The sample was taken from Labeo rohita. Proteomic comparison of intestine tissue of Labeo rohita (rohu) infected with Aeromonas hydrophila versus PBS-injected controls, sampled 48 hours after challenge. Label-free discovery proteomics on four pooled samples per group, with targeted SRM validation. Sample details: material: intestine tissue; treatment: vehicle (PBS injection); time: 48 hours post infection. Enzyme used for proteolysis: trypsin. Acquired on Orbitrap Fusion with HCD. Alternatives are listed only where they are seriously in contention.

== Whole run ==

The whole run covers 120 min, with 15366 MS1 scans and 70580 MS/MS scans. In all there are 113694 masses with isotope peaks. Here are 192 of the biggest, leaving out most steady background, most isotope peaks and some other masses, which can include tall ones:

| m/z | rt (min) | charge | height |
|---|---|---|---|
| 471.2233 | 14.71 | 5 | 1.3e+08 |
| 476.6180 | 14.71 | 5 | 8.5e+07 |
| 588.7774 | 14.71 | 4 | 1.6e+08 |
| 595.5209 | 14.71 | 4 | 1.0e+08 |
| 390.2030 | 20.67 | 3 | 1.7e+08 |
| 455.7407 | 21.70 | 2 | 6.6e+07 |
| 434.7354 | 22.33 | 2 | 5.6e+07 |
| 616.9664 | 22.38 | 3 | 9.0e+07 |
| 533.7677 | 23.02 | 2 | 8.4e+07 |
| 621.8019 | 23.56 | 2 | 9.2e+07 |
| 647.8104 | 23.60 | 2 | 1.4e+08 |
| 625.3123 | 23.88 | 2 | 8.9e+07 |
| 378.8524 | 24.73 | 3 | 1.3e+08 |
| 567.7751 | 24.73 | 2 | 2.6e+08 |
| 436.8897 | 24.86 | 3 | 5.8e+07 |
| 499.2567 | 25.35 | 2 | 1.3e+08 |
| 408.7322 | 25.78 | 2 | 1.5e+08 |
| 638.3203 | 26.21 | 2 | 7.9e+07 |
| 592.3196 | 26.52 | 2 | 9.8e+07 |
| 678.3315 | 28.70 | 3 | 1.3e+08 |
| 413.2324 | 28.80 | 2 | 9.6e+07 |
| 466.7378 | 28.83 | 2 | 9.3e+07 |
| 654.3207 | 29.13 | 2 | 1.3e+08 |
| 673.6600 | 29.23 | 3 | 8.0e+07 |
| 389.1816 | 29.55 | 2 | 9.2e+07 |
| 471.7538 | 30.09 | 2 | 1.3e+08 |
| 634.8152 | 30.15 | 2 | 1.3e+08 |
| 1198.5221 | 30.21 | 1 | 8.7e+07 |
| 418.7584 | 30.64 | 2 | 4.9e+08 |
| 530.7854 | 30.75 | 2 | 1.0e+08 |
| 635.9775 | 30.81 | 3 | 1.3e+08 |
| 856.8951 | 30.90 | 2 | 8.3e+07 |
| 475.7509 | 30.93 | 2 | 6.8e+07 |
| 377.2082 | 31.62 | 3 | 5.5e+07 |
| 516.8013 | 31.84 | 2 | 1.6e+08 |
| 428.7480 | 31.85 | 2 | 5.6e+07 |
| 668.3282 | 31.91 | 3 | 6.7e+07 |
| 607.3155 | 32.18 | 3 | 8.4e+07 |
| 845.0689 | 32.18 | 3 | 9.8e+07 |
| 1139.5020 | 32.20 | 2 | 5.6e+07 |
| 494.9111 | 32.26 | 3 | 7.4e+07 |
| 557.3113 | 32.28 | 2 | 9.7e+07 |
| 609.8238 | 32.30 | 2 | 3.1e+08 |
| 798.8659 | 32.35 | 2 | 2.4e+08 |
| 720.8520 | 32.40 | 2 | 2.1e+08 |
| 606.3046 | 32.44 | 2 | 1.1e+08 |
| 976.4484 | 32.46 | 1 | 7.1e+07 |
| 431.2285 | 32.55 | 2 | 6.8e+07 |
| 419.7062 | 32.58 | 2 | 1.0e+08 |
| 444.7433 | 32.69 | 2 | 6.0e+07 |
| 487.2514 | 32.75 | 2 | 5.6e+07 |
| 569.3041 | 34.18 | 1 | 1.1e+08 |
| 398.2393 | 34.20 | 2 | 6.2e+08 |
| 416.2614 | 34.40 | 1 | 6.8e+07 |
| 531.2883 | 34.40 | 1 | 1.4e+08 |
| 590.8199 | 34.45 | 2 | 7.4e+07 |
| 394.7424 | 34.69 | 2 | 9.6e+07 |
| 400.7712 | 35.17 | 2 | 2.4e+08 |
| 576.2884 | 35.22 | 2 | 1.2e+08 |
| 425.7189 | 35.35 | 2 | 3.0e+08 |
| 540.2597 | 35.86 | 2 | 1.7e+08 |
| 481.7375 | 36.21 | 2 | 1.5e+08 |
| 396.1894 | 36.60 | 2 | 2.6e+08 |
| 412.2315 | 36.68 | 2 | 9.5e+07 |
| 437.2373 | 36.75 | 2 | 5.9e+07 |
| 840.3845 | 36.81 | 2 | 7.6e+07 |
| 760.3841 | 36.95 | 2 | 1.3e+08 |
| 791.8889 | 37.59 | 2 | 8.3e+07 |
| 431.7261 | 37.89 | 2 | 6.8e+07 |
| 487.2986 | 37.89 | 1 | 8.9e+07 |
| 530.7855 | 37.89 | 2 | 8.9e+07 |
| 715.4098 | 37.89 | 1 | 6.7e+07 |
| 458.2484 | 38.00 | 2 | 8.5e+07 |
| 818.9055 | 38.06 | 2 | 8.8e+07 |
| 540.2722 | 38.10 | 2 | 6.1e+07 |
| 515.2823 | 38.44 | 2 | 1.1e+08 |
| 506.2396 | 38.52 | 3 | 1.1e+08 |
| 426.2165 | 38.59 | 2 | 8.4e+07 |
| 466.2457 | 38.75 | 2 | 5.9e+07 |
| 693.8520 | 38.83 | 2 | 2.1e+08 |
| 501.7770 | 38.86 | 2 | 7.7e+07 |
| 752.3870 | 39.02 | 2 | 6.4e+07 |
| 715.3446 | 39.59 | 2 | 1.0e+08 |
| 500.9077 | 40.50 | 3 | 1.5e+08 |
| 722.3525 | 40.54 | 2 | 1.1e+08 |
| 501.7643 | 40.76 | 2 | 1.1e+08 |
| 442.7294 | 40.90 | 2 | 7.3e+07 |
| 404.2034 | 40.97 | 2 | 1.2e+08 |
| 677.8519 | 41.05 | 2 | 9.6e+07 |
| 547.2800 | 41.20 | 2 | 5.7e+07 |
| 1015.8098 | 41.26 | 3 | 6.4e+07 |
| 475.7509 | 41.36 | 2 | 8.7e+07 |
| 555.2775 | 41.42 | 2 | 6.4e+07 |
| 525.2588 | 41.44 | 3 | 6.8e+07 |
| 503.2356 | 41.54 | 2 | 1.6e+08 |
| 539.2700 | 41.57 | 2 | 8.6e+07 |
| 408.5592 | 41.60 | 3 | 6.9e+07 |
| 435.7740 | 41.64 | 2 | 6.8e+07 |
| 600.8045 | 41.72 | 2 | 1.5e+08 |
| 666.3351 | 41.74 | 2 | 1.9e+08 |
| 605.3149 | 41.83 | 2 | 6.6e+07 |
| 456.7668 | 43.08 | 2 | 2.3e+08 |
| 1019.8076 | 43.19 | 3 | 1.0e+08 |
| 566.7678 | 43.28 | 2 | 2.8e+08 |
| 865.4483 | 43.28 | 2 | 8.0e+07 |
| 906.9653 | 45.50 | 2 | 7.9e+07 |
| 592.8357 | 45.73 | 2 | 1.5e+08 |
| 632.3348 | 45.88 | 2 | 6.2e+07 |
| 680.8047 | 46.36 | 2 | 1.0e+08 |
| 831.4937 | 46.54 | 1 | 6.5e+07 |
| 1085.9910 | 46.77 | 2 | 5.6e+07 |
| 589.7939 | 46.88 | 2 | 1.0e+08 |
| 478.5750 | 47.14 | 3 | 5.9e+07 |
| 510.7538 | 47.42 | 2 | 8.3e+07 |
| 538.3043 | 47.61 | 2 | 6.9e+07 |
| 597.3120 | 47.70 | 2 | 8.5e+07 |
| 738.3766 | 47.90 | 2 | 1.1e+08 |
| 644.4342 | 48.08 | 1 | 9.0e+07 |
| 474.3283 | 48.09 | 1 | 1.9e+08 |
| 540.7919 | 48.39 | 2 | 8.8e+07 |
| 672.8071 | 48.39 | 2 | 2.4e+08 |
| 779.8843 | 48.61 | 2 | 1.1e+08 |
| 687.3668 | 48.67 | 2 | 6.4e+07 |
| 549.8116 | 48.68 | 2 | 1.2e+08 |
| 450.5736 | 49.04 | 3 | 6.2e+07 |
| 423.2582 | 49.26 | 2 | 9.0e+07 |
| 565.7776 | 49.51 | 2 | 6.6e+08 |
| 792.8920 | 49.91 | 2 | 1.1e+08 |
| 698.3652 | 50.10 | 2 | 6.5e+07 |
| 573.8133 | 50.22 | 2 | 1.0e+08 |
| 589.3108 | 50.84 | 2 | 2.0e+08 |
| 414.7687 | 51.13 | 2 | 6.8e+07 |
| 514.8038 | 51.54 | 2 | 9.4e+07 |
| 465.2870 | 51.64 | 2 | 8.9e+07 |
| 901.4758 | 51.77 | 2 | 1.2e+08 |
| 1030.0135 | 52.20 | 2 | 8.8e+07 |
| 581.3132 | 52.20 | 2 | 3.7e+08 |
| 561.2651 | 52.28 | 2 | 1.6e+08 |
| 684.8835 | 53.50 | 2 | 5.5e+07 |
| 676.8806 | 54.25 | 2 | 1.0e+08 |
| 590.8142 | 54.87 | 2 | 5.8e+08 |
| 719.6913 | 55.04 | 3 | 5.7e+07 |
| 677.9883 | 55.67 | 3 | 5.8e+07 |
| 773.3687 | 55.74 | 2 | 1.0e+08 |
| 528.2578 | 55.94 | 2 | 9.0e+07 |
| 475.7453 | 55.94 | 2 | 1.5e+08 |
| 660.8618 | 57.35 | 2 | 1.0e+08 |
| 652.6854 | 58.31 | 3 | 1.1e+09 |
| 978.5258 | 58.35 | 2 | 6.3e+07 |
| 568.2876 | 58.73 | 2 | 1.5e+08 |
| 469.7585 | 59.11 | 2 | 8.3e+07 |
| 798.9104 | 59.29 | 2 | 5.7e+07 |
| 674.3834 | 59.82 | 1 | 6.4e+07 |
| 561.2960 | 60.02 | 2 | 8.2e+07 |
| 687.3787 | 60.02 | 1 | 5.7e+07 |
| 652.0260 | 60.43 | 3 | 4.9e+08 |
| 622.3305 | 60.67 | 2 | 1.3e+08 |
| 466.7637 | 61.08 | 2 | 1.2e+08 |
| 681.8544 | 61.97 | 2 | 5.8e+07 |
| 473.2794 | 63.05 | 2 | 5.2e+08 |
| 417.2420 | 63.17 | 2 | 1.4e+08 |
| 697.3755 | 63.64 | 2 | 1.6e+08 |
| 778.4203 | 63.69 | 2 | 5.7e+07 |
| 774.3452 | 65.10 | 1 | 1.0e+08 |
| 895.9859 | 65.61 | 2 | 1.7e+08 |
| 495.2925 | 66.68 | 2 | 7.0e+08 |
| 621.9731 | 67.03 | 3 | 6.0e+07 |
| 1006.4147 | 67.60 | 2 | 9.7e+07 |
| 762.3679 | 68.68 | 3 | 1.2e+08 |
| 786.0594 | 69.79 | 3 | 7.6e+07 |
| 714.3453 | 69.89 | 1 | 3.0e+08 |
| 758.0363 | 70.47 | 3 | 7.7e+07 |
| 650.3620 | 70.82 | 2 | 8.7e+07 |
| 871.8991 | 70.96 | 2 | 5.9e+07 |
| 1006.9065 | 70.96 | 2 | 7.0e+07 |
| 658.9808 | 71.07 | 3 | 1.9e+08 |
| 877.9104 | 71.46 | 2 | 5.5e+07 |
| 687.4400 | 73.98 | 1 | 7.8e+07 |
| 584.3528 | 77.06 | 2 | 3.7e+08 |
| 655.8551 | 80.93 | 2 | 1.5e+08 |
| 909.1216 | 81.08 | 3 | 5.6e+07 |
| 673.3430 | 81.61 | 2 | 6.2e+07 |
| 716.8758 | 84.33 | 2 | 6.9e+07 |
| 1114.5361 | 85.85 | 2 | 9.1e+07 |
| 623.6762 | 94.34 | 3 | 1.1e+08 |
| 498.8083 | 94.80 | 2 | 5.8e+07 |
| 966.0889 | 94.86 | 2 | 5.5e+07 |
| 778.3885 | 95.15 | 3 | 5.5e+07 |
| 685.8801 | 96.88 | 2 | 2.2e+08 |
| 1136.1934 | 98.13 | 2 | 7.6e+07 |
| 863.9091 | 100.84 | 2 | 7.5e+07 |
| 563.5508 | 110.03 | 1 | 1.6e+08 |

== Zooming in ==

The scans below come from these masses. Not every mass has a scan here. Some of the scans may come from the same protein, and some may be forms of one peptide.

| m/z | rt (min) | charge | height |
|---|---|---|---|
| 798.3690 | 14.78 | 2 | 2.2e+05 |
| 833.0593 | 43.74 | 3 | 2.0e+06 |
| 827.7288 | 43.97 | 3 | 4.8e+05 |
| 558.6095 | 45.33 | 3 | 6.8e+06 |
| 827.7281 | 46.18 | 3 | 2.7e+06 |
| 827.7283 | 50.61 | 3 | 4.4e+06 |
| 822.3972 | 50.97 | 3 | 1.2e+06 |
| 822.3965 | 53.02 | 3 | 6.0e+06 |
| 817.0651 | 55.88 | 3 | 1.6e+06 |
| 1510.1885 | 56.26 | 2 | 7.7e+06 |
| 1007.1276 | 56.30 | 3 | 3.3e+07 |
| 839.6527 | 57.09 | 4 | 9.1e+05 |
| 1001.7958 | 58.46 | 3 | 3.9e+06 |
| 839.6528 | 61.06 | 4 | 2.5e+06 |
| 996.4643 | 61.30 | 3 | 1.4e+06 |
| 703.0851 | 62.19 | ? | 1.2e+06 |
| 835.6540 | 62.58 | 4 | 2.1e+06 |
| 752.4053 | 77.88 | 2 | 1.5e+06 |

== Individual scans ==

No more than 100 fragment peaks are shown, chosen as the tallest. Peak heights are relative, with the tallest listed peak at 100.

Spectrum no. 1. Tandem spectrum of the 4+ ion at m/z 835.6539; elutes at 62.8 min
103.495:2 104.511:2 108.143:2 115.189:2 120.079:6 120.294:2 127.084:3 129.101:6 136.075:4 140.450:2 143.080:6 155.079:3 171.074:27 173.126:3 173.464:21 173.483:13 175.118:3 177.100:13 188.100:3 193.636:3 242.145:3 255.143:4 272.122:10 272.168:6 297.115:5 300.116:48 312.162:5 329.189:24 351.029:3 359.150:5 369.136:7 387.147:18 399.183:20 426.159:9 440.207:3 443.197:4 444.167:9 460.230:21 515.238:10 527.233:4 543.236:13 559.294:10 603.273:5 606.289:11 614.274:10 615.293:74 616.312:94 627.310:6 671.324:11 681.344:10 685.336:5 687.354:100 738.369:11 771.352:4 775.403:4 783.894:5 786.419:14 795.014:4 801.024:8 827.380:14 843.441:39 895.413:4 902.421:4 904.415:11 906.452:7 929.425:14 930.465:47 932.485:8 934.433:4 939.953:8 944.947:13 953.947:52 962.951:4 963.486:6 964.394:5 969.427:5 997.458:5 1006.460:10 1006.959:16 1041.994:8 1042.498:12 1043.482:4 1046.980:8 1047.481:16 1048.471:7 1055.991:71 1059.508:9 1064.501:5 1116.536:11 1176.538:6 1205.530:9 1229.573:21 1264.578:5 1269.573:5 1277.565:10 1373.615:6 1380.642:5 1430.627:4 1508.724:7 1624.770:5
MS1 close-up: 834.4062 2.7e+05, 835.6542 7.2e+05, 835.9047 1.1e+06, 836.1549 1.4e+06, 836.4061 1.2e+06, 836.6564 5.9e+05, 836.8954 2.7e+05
Assigned peaks: {"y(1)": 175.118, "y(2)": 272.168, "y(3)": 329.189, "y(4)": 460.230, "y(5)": 559.294, "y(6)": 616.312, "y(7)": 687.354, "y(8)": 786.419, "y(9)": 843.441, "y(10)": 930.465, "y(11)": 1059.508, "y(12)": 1116.536, "y(13)": 1229.573, "y(13)++": 615.293, "b(6)": 603.273, "b(15)": 1373.615, "b(16)": 1430.627, "b(20)++": 929.425, "b(22)++": 1006.460, "b(23)++": 1055.991, "b(26)++": 1205.530, "b(28)++": 1277.565, "y(2)-NH3": 255.143, "y(3)-NH3": 312.162, "y(4)-NH3": 443.197, "y(11)-NH3": 1042.498, "y(13)-H2O++": 606.289, "b(18)-H2O++": 827.380, "b(21)-NH3++": 969.427, "b(22)-H2O++": 997.458, "b(23)-H2O++": 1046.980, "b(23)-NH3++": 1047.481, "a(2)": 177.100, "int(PG-CO)": 127.084, "int(P[Oxidation]G-CO)": 143.080, "int(PG)": 155.079, "int(P[Oxidation]G)": 171.074, "int(P[Oxidation]K)": 242.145, "int(TGP[Oxidation])": 272.122, "int(P[Oxidation]GE)": 300.116, "int(DTGP[Oxidation])": 387.147, "int(P[Oxidation]GLD)": 399.183, "int(P[Oxidation]GESG)": 444.167, "int(P[Oxidation]GESGV)": 543.236, "F immonium": 120.079, "b(22)++ M+1": 1006.959}
Ranking: {"GFP[Oxidation]GLDGAKGDTGP[Oxidation]AGP[Oxidation]KGEPGVP[Oxidation]GESGVAGVMGPR": "tentative, 40%", "GFP[Oxidation]GLDGAKGDTGP[Oxidation]AGPKGEP[Oxidation]GVP[Oxidation]GESGVAGVMGPR": "doubtful, 25%", "something unlisted": "doubtful, 35%"}

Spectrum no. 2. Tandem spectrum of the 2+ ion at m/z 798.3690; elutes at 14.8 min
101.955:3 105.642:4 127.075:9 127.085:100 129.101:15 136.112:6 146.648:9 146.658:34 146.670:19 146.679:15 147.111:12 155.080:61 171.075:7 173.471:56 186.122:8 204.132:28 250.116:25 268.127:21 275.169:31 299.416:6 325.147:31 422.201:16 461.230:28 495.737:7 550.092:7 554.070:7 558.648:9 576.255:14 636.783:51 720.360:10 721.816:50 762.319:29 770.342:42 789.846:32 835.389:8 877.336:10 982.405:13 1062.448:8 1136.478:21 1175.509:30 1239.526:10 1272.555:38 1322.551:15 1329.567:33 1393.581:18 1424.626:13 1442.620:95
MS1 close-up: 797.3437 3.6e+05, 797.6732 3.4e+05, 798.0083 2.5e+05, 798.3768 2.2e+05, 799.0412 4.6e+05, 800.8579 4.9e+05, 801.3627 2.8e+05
Assigned peaks: {"y(1)": 147.111, "y(2)": 204.132, "y(3)": 275.169, "y(5)": 461.230, "y(6)": 576.255, "y(8)": 762.319, "b(2)": 155.080, "b(3)": 268.127, "b(4)": 325.147, "b(5)": 422.201, "b(8)": 720.360, "y(1)-H2O": 129.101, "y(2)-H2O": 186.122, "y(15)-NH3": 1424.626, "b(3)-H2O": 250.116, "a(2)": 127.085, "p-NH3++": 789.846, "int(P[Oxidation]G)": 171.075}
Ranking: {"GPP[Oxidation]GPP[Oxidation]GKNGEDGEAGK": "leaning, 70%", "something unlisted": "doubtful, 30%"}

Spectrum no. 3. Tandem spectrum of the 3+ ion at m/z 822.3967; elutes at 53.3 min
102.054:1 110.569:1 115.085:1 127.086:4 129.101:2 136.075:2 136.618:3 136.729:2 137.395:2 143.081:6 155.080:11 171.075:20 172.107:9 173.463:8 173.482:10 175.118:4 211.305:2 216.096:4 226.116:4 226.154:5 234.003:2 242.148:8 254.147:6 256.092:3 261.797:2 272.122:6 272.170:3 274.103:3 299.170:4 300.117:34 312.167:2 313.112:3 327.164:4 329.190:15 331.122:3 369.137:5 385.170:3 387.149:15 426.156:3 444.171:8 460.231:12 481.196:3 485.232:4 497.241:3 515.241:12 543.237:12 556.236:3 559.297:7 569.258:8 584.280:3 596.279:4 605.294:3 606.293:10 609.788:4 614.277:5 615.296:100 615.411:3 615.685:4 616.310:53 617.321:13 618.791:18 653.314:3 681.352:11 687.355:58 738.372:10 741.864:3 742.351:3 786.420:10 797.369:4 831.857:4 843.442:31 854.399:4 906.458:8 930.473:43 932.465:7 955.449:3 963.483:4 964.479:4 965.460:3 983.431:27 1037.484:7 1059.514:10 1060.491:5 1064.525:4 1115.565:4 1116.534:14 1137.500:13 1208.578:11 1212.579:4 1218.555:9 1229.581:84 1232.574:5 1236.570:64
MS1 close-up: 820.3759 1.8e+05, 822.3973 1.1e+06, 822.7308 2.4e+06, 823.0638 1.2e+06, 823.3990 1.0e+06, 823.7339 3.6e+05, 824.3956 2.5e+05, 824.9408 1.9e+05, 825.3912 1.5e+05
Assigned peaks: {"y(1)": 175.118, "y(2)": 272.170, "y(3)": 329.190, "y(4)": 460.231, "y(5)": 559.297, "y(6)": 616.310, "y(7)": 687.355, "y(8)": 786.420, "y(9)": 843.442, "y(10)": 930.473, "y(11)": 1059.514, "y(12)": 1116.534, "y(13)": 1229.581, "y(13)++": 615.296, "y(16)++": 741.864, "b(3)": 274.103, "b(4)": 331.122, "b(7)": 556.236, "b(9)": 797.369, "b(10)": 854.399, "b(11)": 983.431, "b(13)": 1137.500, "b(13)++": 569.258, "b(14)": 1236.570, "b(14)++": 618.791, "y(3)-NH3": 312.167, "y(13)-H2O++": 606.293, "b(3)-H2O": 256.092, "b(4)-H2O": 313.112, "b(6)-H2O": 481.196, "b(14)-H2O": 1218.555, "b(14)-H2O++": 609.788, "b(19)-NH3++": 831.857, "a(14)": 1208.578, "int(GP-CO)": 127.086, "int(GP[Oxidation]-CO)": 143.081, "int(GP)": 155.080, "int(GP[Oxidation])": 171.075, "int(GPA)": 226.116, "int(P[Oxidation]K)": 242.148, "int(PGV)": 254.147, "int(GP[Oxidation]K)": 299.170, "int(P[Oxidation]GE)": 300.117, "int(TGPA)": 327.164, "int(P[Oxidation]GES)": 387.149, "int(P[Oxidation]GESG)": 444.171, "int(P[Oxidation]GESGV)": 543.237, "E immonium": 102.054}
Ranking: {"GDTGPAGP[Oxidation]KGEPGVP[Oxidation]GESGVAGVMGPR": "tentative, 45%", "GDTGP[Oxidation]AGPKGEPGVP[Oxidation]GESGVAGVMGPR": "doubtful, 30%", "something unlisted": "doubtful, 25%"}

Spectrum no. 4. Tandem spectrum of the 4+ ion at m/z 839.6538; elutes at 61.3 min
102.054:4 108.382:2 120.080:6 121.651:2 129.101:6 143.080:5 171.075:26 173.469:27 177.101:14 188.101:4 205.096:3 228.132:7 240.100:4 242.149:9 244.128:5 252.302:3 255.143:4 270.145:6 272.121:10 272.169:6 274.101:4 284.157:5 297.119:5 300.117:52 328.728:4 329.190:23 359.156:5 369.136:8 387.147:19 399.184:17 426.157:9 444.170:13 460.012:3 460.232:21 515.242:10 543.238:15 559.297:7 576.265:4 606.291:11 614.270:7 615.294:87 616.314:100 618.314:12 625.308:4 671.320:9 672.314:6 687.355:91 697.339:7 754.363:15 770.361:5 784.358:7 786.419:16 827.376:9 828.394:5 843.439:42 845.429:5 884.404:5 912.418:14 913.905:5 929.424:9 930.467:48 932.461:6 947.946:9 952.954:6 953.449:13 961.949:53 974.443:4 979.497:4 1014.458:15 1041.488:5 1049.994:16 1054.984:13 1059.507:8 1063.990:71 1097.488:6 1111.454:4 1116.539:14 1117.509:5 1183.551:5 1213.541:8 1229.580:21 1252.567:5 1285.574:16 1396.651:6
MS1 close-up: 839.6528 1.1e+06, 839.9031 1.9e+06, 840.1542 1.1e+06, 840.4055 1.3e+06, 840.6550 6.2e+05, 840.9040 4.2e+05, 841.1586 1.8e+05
Assigned peaks: {"y(2)": 272.169, "y(3)": 329.190, "y(4)": 460.232, "y(5)": 559.297, "y(6)": 616.314, "y(7)": 687.355, "y(8)": 786.419, "y(9)": 843.439, "y(10)": 930.467, "y(11)": 1059.507, "y(12)": 1116.539, "y(13)": 1229.580, "y(13)++": 615.294, "b(2)": 205.096, "b(20)++": 929.424, "b(22)++": 1014.458, "b(23)++": 1063.990, "b(26)++": 1213.541, "b(28)++": 1285.574, "y(2)-NH3": 255.143, "y(11)-H2O": 1041.488, "y(13)-H2O++": 606.291, "b(18)-H2O++": 827.376, "b(23)-H2O++": 1054.984, "a(2)": 177.101, "int(P[Oxidation]G-CO)": 143.080, "int(P[Oxidation]G)": 171.075, "int(GVA)": 228.132, "int(P[Oxidation]K)": 242.149, "int(SGV)": 244.128, "int(TGP[Oxidation])": 272.121, "int(GDT)": 274.101, "int(P[Oxidation]GL)": 284.157, "int(GEP[Oxidation])": 300.117, "int(DTGP[Oxidation])": 387.147, "int(P[Oxidation]GLD)": 399.184, "int(P[Oxidation]GESG)": 444.170, "int(P[Oxidation]GESGV)": 543.238, "E immonium": 102.054, "F immonium": 120.080}
Ranking: {"GFP[Oxidation]GLDGAKGDTGP[Oxidation]AGP[Oxidation]KGEP[Oxidation]GVP[Oxidation]GESGVAGVMGPR": "doubtful, 30%", "something unlisted": "leaning, 70%"}

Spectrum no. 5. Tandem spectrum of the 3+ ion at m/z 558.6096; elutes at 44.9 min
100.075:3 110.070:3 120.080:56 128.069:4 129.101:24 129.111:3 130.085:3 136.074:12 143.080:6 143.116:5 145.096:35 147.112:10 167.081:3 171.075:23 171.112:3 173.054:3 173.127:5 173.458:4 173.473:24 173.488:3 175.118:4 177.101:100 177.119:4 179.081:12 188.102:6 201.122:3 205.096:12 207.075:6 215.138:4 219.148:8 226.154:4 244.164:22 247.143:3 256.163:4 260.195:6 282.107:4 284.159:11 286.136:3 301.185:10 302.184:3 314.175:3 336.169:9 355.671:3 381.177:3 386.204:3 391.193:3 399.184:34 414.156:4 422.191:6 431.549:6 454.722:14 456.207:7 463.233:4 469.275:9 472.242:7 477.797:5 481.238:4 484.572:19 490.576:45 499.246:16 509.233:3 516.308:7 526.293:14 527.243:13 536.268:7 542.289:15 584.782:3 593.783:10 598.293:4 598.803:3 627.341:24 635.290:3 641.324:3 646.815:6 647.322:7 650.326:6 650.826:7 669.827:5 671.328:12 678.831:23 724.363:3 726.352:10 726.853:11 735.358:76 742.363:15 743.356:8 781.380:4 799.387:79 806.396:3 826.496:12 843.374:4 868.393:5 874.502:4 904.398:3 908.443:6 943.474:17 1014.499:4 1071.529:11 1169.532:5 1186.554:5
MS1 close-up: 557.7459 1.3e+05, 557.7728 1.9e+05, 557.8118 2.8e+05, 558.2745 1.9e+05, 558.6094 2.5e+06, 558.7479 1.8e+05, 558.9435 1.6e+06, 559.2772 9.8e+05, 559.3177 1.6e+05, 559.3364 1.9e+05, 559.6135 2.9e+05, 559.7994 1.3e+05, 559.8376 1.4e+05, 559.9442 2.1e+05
Assigned peaks: nothing assigned
Ranking: unassigned

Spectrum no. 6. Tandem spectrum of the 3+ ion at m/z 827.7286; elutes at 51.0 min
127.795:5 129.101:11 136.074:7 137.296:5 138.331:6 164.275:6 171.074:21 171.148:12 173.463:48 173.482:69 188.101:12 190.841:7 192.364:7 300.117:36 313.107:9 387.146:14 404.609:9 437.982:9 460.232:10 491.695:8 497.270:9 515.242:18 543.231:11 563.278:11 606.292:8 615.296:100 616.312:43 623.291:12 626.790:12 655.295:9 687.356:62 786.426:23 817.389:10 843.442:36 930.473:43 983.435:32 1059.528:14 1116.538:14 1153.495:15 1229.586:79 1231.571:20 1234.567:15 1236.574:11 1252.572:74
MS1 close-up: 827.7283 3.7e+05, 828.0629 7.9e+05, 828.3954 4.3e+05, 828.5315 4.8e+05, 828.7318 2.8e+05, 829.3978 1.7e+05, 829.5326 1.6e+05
Assigned peaks: {"y(4)": 460.232, "y(6)": 616.312, "y(7)": 687.356, "y(8)": 786.426, "y(9)": 843.442, "y(10)": 930.473, "y(11)": 1059.528, "y(12)": 1116.538, "y(13)": 1229.586, "y(13)++": 615.296, "b(11)": 983.435, "b(13)": 1153.495, "b(14)": 1252.572, "b(14)++": 626.790, "y(13)-H2O++": 606.292, "b(4)-H2O": 313.107, "b(14)-H2O": 1234.567, "int(GP[Oxidation])": 171.074, "int(GEP[Oxidation])": 300.117, "int(P[Oxidation]GES)": 387.146}
Ranking: {"GDTGPAGP[Oxidation]KGEP[Oxidation]GVP[Oxidation]GESGVAGVMGPR": "doubtful, 20%", "GDTGP[Oxidation]AGPKGEP[Oxidation]GVP[Oxidation]GESGVAGVMGPR": "doubtful, 15%", "something unlisted": "leaning, 65%"}

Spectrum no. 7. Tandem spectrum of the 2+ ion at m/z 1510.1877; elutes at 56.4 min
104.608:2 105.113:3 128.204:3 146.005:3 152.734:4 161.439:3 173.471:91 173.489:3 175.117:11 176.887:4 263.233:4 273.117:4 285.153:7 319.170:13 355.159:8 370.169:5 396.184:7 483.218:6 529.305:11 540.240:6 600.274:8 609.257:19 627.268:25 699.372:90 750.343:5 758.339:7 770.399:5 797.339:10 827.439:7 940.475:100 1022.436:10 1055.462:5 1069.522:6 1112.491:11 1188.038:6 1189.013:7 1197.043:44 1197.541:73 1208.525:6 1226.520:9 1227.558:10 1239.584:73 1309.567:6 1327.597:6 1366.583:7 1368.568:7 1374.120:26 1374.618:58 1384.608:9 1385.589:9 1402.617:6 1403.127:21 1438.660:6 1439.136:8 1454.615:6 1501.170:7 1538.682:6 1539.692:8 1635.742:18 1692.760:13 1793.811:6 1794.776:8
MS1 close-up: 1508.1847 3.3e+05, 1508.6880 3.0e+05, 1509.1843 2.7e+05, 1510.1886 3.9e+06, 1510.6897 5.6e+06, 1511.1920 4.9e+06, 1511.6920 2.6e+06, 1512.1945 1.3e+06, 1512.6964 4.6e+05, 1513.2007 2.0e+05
Assigned peaks: {"y(1)": 175.117, "y(3)": 319.170, "y(5)": 529.305, "y(7)": 699.372, "y(8)": 770.399, "y(9)": 827.439, "y(10)": 940.475, "y(11)": 1069.522, "y(13)": 1239.584, "y(16)": 1538.682, "y(17)": 1635.742, "y(18)": 1692.760, "y(19)": 1793.811, "y(25)++": 1197.043, "y(29)++": 1374.120, "y(30)++": 1402.617, "b(4)": 273.117, "b(5)": 370.169, "b(6)": 483.218, "b(7)": 540.240, "b(8)": 627.268, "b(10)": 797.339, "b(12)": 1022.436, "b(14)": 1226.520, "b(15)": 1327.597, "b(16)": 1384.608, "y(25)-H2O++": 1188.038, "b(8)-H2O": 609.257, "b(14)-H2O": 1208.525, "b(15)-H2O": 1309.567, "b(16)-H2O": 1366.583, "p-H2O++": 1501.170, "int(PP[Oxidation]GS)": 355.159, "int(P[Oxidation]GPQ)": 396.184, "int(P[Oxidation]GPQGF)": 600.274, "y(25)++ M+1": 1197.541, "y(29)++ M+1": 1374.618, "y(16) M+1": 1539.692}
Ranking: {"GSAGPP[Oxidation]GSP[Oxidation]GPQGFTGPP[Oxidation]GEP[Oxidation]GEP[Oxidation]GAP[Oxidation]GPLGSR": "leaning, 70%", "something unlisted": "doubtful, 30%"}

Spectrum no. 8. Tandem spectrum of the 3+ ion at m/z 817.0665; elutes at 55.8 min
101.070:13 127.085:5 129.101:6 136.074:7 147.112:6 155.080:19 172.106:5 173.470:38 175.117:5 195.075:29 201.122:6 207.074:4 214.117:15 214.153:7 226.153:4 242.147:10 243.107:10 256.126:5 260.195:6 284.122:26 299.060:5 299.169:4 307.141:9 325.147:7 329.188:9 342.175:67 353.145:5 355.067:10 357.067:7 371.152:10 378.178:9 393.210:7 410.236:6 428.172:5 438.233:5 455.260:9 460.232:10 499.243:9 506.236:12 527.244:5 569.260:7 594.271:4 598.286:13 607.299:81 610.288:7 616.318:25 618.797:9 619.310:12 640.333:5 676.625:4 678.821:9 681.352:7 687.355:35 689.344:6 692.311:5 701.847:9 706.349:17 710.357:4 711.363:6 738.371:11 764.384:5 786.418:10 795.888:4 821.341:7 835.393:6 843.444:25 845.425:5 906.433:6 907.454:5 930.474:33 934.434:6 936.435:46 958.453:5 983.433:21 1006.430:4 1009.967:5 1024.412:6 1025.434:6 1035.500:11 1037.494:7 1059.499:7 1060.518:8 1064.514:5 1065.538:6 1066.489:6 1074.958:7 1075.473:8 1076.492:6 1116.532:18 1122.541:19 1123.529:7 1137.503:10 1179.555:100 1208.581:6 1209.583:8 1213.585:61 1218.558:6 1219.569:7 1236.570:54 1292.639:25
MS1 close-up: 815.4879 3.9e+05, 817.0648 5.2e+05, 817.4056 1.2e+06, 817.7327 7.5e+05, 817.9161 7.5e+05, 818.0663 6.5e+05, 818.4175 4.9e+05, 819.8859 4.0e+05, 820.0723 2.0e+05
Assigned peaks: {"y(1)": 175.117, "y(3)": 329.188, "y(4)": 460.232, "y(6)": 616.318, "y(7)": 687.355, "y(8)": 786.418, "y(9)": 843.444, "y(10)": 930.474, "y(11)": 1059.499, "y(12)": 1116.532, "y(13)": 1213.585, "y(13)++": 607.299, "b(5)": 428.172, "b(11)": 983.433, "b(13)": 1137.503, "b(13)++": 569.260, "b(14)": 1236.570, "b(14)++": 618.797, "y(13)-H2O++": 598.286, "b(14)-H2O": 1218.558, "b(14)-NH3++": 610.288, "a(14)": 1208.581, "int(TGP)": 256.126, "int(GEP)": 284.122, "int(GP[Oxidation]K)": 299.169, "int(DTGP)": 371.152, "int(PGESGV)": 527.244, "a(14) M+1": 1209.583, "b(14)-H2O M+1": 1219.569}
Ranking: {"GDTGPAGP[Oxidation]KGEPGVPGESGVAGVMGPR": "tentative, 45%", "GDTGP[Oxidation]AGPKGEPGVPGESGVAGVMGPR": "doubtful, 20%", "GDTGPAGPKGEP[Oxidation]GVPGESGVAGVMGPR": "doubtful, 5%", "something unlisted": "doubtful, 30%"}

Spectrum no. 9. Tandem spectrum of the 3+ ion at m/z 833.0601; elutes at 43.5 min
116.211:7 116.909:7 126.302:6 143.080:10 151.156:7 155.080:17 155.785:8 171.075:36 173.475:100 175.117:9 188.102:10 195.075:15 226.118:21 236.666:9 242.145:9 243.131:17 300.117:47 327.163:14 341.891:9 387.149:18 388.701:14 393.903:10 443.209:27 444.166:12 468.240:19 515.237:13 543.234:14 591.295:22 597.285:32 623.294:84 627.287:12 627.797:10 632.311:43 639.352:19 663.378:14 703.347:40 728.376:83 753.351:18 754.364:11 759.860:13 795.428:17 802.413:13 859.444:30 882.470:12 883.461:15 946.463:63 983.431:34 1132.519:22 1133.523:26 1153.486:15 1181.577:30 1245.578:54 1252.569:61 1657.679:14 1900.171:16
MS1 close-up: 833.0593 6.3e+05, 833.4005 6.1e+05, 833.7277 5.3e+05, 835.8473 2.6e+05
Assigned peaks: {"y(1)": 175.117, "y(6)": 632.311, "y(7)": 703.347, "y(8)": 802.413, "y(9)": 859.444, "y(10)": 946.463, "y(12)": 1132.519, "y(13)": 1245.578, "y(13)++": 623.294, "b(5)": 444.166, "b(11)": 983.431, "b(13)": 1153.486, "b(14)": 1252.569, "y(7)-CH4SO": 639.352, "y(10)-CH4SO": 882.470, "y(13)-CH4SO": 1181.577, "y(13)-CH4SO++": 591.295, "int(AGP)": 226.118, "int(GEP[Oxidation])": 300.117, "int(GVP[Oxidation]G)": 327.163, "int(DTGP[Oxidation])": 387.149, "int(P[Oxidation]GESGV)": 543.234, "y(12) M+1": 1133.523}
Ranking: {"GDTGP[Oxidation]AGPKGEP[Oxidation]GVP[Oxidation]GESGVAGVM[Oxidation]GPR": "doubtful, 20%", "GDTGPAGP[Oxidation]KGEP[Oxidation]GVP[Oxidation]GESGVAGVM[Oxidation]GPR": "doubtful, 10%", "GDTGP[Oxidation]AGPKGEP[Oxidation]GVP[Oxidation]GESGVAGVMGP[Oxidation]R": "doubtful, 5%", "something unlisted": "leaning, 65%"}

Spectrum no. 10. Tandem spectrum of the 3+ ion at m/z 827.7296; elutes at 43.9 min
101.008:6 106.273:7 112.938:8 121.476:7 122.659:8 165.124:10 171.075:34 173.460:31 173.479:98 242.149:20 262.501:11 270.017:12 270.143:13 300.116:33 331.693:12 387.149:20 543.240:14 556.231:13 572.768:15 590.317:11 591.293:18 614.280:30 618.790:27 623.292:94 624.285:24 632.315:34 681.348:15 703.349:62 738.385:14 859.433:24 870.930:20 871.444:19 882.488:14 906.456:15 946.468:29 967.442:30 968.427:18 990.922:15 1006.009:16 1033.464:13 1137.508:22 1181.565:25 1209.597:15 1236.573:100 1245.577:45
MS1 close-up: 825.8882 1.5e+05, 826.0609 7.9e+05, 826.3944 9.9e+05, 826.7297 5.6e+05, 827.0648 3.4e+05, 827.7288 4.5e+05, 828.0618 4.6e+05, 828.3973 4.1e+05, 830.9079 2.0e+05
Assigned peaks: {"y(6)": 632.315, "y(7)": 703.349, "y(9)": 859.433, "y(10)": 946.468, "y(13)": 1245.577, "y(13)++": 623.292, "b(7)": 556.231, "b(11)": 967.442, "b(13)": 1137.508, "b(14)": 1236.573, "b(14)++": 618.790, "y(13)-CH4SO++": 591.293, "y(13)-H2O++": 614.280, "int(P[Oxidation]G)": 171.075, "int(P[Oxidation]GV)": 270.143, "int(GEP[Oxidation])": 300.116, "int(P[Oxidation]GES)": 387.149}
Ranking: {"GDTGPAGPKGEP[Oxidation]GVP[Oxidation]GESGVAGVM[Oxidation]GPR": "doubtful, 30%", "GDTGPAGPKGEP[Oxidation]GVP[Oxidation]GESGVAGVMGP[Oxidation]R": "doubtful, 10%", "something unlisted": "tentative, 60%"}

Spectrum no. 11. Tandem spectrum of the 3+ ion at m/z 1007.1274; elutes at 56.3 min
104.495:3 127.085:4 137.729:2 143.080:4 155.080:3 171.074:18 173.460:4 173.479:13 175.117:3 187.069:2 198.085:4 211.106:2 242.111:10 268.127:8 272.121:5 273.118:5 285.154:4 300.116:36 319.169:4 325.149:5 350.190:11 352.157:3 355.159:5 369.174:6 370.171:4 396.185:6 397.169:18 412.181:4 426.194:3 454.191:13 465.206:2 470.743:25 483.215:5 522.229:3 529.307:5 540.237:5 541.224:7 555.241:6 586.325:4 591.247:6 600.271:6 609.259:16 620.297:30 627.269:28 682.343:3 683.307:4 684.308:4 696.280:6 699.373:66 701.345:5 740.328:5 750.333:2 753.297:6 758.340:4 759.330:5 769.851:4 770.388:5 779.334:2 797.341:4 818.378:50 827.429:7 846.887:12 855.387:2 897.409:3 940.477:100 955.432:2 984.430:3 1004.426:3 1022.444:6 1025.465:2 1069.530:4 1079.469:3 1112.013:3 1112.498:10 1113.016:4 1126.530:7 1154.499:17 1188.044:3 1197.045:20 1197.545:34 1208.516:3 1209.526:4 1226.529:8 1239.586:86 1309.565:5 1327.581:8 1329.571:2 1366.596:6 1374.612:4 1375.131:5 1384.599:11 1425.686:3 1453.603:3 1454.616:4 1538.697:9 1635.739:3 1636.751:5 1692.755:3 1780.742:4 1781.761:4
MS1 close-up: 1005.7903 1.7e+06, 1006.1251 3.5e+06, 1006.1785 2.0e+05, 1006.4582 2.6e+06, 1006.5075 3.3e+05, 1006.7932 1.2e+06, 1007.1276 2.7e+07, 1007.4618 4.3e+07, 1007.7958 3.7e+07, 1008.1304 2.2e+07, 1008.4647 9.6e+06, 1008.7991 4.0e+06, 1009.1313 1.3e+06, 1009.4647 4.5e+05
Assigned peaks: {"y(1)": 175.117, "y(3)": 319.169, "y(5)": 529.307, "y(6)": 586.325, "y(7)": 699.373, "y(7)++": 350.190, "y(9)": 827.429, "y(10)": 940.477, "y(10)++": 470.743, "y(11)": 1069.530, "y(12)": 1126.530, "y(13)": 1239.586, "y(13)++": 620.297, "y(16)": 1538.697, "y(16)++": 769.851, "y(17)": 1635.739, "y(17)++": 818.378, "y(18)": 1692.755, "y(18)++": 846.887, "y(19)++": 897.409, "y(23)++": 1112.013, "y(25)++": 1197.045, "b(4)": 273.118, "b(5)": 370.171, "b(6)": 483.215, "b(7)": 540.237, "b(8)": 627.269, "b(10)": 797.341, "b(12)": 1022.444, "b(13)": 1079.469, "b(14)": 1226.529, "b(15)": 1327.581, "b(16)": 1384.599, "b(20)": 1780.742, "y(6)-NH3++": 285.154, "y(7)-NH3": 682.343, "y(25)-H2O++": 1188.044, "b(3)-H2O": 198.085, "b(5)-H2O": 352.157, "b(6)-H2O": 465.206, "b(7)-H2O": 522.229, "b(8)-H2O": 609.259, "b(10)-H2O": 779.334, "b(12)-H2O": 1004.426, "b(14)-H2O": 1208.516, "b(15)-H2O": 1309.565, "b(16)-H2O": 1366.596, "int(GP-CO)": 127.085, "int(P[Oxidation]G-CO)": 143.080, "int(GP)": 155.080, "int(P[Oxidation]G)": 171.074, "int(GE)": 187.069, "int(PP[Oxidation])": 211.106, "int(P[Oxidation]GA)": 242.111, "int(GPP[Oxidation])": 268.127, "int(P[Oxidation]GE)": 300.116, "int(GPP[Oxidation]G)": 325.149, "int(PP[Oxidation]GS)": 355.159, "int(TGPP[Oxidation])": 369.174, "int(P[Oxidation]GPQ)": 396.185, "int(PP[Oxidation]GE)": 397.169, "int(P[Oxidation]GAP[Oxidation]G)": 412.181, "int(P[Oxidation]GEP[Oxidation]GA)": 541.224, "int(P[Oxidation]GPQGF)": 600.271, "y(25)++ M+1": 1197.545, "b(14)-H2O M+1": 1209.526, "y(17) M+1": 1636.751}
Ranking: {"GSAGPP[Oxidation]GSP[Oxidation]GPQGFTGPP[Oxidation]GEP[Oxidation]GEP[Oxidation]GAP[Oxidation]GPLGSR": "leaning, 75%", "something unlisted": "doubtful, 25%"}

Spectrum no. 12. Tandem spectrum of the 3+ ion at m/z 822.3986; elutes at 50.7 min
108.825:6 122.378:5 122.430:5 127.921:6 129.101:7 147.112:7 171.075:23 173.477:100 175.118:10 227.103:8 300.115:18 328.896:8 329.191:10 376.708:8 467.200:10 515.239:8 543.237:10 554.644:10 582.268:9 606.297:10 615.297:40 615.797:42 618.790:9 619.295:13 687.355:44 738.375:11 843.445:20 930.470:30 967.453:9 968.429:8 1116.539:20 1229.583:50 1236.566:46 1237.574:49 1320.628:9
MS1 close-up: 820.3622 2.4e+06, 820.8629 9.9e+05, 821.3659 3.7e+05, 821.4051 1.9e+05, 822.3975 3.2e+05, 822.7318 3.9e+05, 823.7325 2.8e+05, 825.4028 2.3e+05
Assigned peaks: {"y(1)": 175.118, "y(3)": 329.191, "y(7)": 687.355, "y(9)": 843.445, "y(10)": 930.470, "y(12)": 1116.539, "y(13)": 1229.583, "y(13)++": 615.297, "b(14)": 1236.566, "b(14)++": 618.790, "int(P[Oxidation]G)": 171.075, "int(GEP[Oxidation])": 300.115, "int(P[Oxidation]GESGV)": 543.237, "y(13)++ M+1": 615.797, "b(14)++ M+1": 619.295, "b(14) M+1": 1237.574}
Ranking: {"GDTGPAGPKGEP[Oxidation]GVP[Oxidation]GESGVAGVMGPR": "doubtful, 35%", "something unlisted": "leaning, 65%"}

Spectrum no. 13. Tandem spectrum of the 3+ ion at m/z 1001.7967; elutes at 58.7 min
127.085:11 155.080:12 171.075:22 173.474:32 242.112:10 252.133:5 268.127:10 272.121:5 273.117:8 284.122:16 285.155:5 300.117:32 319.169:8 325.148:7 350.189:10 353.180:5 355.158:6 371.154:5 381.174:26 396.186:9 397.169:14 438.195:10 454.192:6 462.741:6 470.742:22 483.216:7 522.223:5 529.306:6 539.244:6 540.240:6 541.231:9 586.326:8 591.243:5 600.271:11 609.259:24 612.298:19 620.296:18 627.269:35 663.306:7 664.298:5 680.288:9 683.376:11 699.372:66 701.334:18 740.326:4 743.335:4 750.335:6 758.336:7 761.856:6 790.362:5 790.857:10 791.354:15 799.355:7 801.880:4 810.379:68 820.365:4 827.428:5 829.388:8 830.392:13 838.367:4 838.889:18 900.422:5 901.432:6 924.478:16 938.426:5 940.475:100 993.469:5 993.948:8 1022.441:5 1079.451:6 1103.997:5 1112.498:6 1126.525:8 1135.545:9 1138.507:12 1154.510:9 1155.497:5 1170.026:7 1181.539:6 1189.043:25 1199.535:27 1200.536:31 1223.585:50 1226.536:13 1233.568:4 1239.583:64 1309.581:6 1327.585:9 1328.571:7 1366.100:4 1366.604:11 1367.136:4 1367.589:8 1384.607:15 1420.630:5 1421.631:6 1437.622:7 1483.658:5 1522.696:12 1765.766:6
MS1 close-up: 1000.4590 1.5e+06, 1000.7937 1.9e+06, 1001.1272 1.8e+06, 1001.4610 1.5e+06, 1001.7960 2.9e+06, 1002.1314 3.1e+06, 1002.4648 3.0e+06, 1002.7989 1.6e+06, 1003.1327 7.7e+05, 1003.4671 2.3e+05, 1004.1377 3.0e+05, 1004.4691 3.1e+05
Assigned peaks: {"y(3)": 319.169, "y(5)": 529.306, "y(6)": 586.326, "y(7)": 699.372, "y(7)++": 350.189, "y(9)": 827.428, "y(10)": 940.475, "y(10)++": 470.742, "y(13)": 1239.583, "y(13)++": 620.296, "y(16)": 1522.696, "y(16)++": 761.856, "y(17)++": 810.379, "y(18)++": 838.889, "y(25)++": 1189.043, "b(4)": 273.117, "b(6)": 483.216, "b(7)": 540.240, "b(8)": 627.269, "b(12)": 1022.441, "b(14)": 1226.536, "b(15)": 1327.585, "b(16)": 1384.607, "y(6)-NH3++": 285.155, "y(31)-NH3++": 1421.631, "b(7)-H2O": 522.223, "b(8)-H2O": 609.259, "b(15)-H2O": 1309.581, "b(16)-H2O": 1366.604, "b(16)-NH3": 1367.589, "int(GP-CO)": 127.085, "int(GP)": 155.080, "int(P[Oxidation]G)": 171.075, "int(P[Oxidation]GA)": 242.112, "int(GPP)": 252.133, "int(GPP[Oxidation])": 268.127, "int(PGE)": 284.122, "int(GEP[Oxidation])": 300.117, "int(GPP[Oxidation]G)": 325.148, "int(TGPP)": 353.180, "int(PP[Oxidation]GS)": 355.158, "int(P[Oxidation]GSP[Oxidation])": 371.154, "int(PPGE)": 381.174, "int(P[Oxidation]GPQ)": 396.186, "int(PGEP[Oxidation])": 397.169, "int(PGEP[Oxidation]G)": 454.192, "int(P[Oxidation]GPQGF)": 600.271}
Ranking: {"GSAGPP[Oxidation]GSP[Oxidation]GPQGFTGPPGEP[Oxidation]GEP[Oxidation]GAP[Oxidation]GPLGSR": "leaning, 70%", "something unlisted": "doubtful, 30%"}

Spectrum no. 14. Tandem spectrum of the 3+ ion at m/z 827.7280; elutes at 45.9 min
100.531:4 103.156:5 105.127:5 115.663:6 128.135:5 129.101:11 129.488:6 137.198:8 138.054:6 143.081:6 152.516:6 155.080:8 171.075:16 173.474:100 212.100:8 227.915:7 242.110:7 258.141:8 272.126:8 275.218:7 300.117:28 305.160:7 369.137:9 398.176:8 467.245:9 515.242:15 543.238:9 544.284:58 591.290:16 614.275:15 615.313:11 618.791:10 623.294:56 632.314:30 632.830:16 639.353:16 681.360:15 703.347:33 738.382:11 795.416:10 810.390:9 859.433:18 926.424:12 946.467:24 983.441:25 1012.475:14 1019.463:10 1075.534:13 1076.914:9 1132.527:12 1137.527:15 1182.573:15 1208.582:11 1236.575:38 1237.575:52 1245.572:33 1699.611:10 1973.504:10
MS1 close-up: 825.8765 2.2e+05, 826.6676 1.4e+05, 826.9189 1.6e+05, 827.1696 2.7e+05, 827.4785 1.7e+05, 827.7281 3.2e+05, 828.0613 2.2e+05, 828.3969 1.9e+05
Assigned peaks: nothing assigned
Ranking: unassigned

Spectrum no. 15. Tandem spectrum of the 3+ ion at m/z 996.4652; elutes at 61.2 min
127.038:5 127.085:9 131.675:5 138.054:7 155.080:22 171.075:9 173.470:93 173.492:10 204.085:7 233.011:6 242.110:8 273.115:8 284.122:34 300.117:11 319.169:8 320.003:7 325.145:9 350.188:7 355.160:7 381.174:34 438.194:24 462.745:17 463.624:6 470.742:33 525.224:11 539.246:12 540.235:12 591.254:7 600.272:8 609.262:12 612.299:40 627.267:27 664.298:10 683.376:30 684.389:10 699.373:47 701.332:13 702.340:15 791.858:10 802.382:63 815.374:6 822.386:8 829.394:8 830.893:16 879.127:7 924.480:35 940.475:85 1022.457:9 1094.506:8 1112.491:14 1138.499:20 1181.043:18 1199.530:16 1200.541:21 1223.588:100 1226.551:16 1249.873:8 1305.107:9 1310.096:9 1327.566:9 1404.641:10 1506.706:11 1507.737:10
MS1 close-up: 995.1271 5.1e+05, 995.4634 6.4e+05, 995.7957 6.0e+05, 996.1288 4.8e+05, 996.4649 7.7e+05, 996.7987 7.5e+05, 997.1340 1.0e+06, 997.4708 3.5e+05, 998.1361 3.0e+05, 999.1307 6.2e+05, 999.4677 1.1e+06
Assigned peaks: {"y(3)": 319.169, "y(7)": 699.373, "y(7)++": 350.188, "y(10)": 940.475, "y(10)++": 470.742, "y(13)": 1223.588, "y(13)++": 612.299, "y(16)": 1506.706, "y(17)++": 802.382, "y(18)++": 830.893, "y(25)++": 1181.043, "b(4)": 273.115, "b(7)": 540.235, "b(8)": 627.267, "b(12)": 1022.457, "b(15)": 1327.566, "y(18)-NH3++": 822.386, "b(8)-H2O": 609.262, "int(GP-CO)": 127.085, "int(GP)": 155.080, "int(P[Oxidation]G)": 171.075, "int(P[Oxidation]GA)": 242.110, "int(PGE)": 284.122, "int(GEP[Oxidation])": 300.117, "int(GPP[Oxidation]G)": 325.145, "int(PP[Oxidation]GS)": 355.160, "int(PPGE)": 381.174, "int(PGEPG)": 438.194, "int(PP[Oxidation]GSP[Oxidation]G)": 525.224, "int(P[Oxidation]GPQGF)": 600.272}
Ranking: {"GSAGPP[Oxidation]GSP[Oxidation]GPQGFTGPPGEPGEP[Oxidation]GAP[Oxidation]GPLGSR": "doubtful, 35%", "something unlisted": "leaning, 65%"}

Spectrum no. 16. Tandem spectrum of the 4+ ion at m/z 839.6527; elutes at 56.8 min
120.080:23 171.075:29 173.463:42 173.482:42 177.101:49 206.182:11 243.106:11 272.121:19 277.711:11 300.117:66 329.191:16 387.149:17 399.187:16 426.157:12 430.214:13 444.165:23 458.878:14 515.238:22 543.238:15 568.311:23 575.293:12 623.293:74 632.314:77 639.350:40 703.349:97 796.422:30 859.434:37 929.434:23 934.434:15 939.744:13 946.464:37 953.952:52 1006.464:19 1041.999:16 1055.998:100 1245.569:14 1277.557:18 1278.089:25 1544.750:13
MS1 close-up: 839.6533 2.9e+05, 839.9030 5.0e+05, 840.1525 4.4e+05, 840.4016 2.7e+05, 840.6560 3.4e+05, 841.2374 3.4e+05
Assigned peaks: {"y(3)": 329.191, "y(5)": 575.293, "y(6)": 632.314, "y(7)": 703.349, "y(10)": 946.464, "y(13)": 1245.569, "y(13)++": 623.293, "b(9)++": 430.214, "b(22)++": 1006.464, "b(23)++": 1055.998, "y(7)-CH4SO": 639.350, "a(2)": 177.101, "int(P[Oxidation]G)": 171.075, "int(GEP[Oxidation])": 300.117, "int(P[Oxidation]GES)": 387.149, "int(P[Oxidation]GLD)": 399.187, "int(P[Oxidation]GESGV)": 543.238, "F immonium": 120.080}
Ranking: {"GFP[Oxidation]GLDGAKGDTGPAGP[Oxidation]KGEP[Oxidation]GVP[Oxidation]GESGVAGVM[Oxidation]GPR": "doubtful, 15%", "GFP[Oxidation]GLDGAKGDTGP[Oxidation]AGPKGEP[Oxidation]GVP[Oxidation]GESGVAGVM[Oxidation]GPR": "doubtful, 15%", "GFP[Oxidation]GLDGAKGDTGP[Oxidation]AGP[Oxidation]KGEPGVP[Oxidation]GESGVAGVM[Oxidation]GPR": "doubtful, 5%", "something unlisted": "leaning, 65%"}

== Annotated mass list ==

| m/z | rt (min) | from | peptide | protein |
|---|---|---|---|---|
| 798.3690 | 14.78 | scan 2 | GPP[Oxidation]GPP[Oxidation]GKNGEDGEAGK (uncertain) | Collagen alpha-1(I) chain (A0ABQ8M7K3), if the peptide is right |
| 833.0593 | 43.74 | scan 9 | GDTGP[Oxidation]AGPKGEP[Oxidation]GVP[Oxidation]GESGVAGVM[Oxidation]GPR (only a guess) | Collagen alpha-1(I) chain (A0ABQ8M7K3), if the peptide is right |
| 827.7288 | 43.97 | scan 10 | GDTGPAGPKGEP[Oxidation]GVP[Oxidation]GESGVAGVM[Oxidation]GPR (only a guess) | Collagen alpha-1(I) chain (A0ABQ8M7K3), if the peptide is right |
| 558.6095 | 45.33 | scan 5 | no label | - |
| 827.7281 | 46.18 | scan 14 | no label | - |
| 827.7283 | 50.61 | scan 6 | GDTGPAGP[Oxidation]KGEP[Oxidation]GVP[Oxidation]GESGVAGVMGPR (only a guess) | Collagen alpha-1(I) chain (A0ABQ8M7K3), if the peptide is right |
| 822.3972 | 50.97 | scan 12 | GDTGPAGPKGEP[Oxidation]GVP[Oxidation]GESGVAGVMGPR (only a guess) | Collagen alpha-1(I) chain (A0ABQ8M7K3), if the peptide is right |
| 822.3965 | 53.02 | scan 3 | GDTGPAGP[Oxidation]KGEPGVP[Oxidation]GESGVAGVMGPR (only a guess) | Collagen alpha-1(I) chain (A0ABQ8M7K3), if the peptide is right |
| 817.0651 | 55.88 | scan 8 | GDTGPAGP[Oxidation]KGEPGVPGESGVAGVMGPR (only a guess) | Collagen alpha-1(I) chain (A0ABQ8M7K3), if the peptide is right |
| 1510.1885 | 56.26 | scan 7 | GSAGPP[Oxidation]GSP[Oxidation]GPQGFTGPP[Oxidation]GEP[Oxidation]GEP[Oxidation]GAP[Oxidation]GPLGSR (uncertain) | Collagen alpha-1(I) chain (A0ABQ8M7K3), if the peptide is right |
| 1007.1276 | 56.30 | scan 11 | GSAGPP[Oxidation]GSP[Oxidation]GPQGFTGPP[Oxidation]GEP[Oxidation]GEP[Oxidation]GAP[Oxidation]GPLGSR (uncertain) | Collagen alpha-1(I) chain (A0ABQ8M7K3), if the peptide is right |
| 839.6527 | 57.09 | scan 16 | GFP[Oxidation]GLDGAKGDTGPAGP[Oxidation]KGEP[Oxidation]GVP[Oxidation]GESGVAGVM[Oxidation]GPR (only a guess) | Collagen alpha-1(I) chain (A0ABQ8M7K3), if the peptide is right |
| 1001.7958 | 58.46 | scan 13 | GSAGPP[Oxidation]GSP[Oxidation]GPQGFTGPPGEP[Oxidation]GEP[Oxidation]GAP[Oxidation]GPLGSR (uncertain) | Collagen alpha-1(I) chain (A0ABQ8M7K3), if the peptide is right |
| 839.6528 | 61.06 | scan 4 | GFP[Oxidation]GLDGAKGDTGP[Oxidation]AGP[Oxidation]KGEP[Oxidation]GVP[Oxidation]GESGVAGVMGPR (only a guess) | Collagen alpha-1(I) chain (A0ABQ8M7K3), if the peptide is right |
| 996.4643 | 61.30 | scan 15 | GSAGPP[Oxidation]GSP[Oxidation]GPQGFTGPPGEPGEP[Oxidation]GAP[Oxidation]GPLGSR (only a guess) | Collagen alpha-1(I) chain (A0ABQ8M7K3), if the peptide is right |
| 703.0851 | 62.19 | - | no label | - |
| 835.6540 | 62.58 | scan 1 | GFP[Oxidation]GLDGAKGDTGP[Oxidation]AGP[Oxidation]KGEPGVP[Oxidation]GESGVAGVMGPR (only a guess) | Collagen alpha-1(I) chain (A0ABQ8M7K3), if the peptide is right |
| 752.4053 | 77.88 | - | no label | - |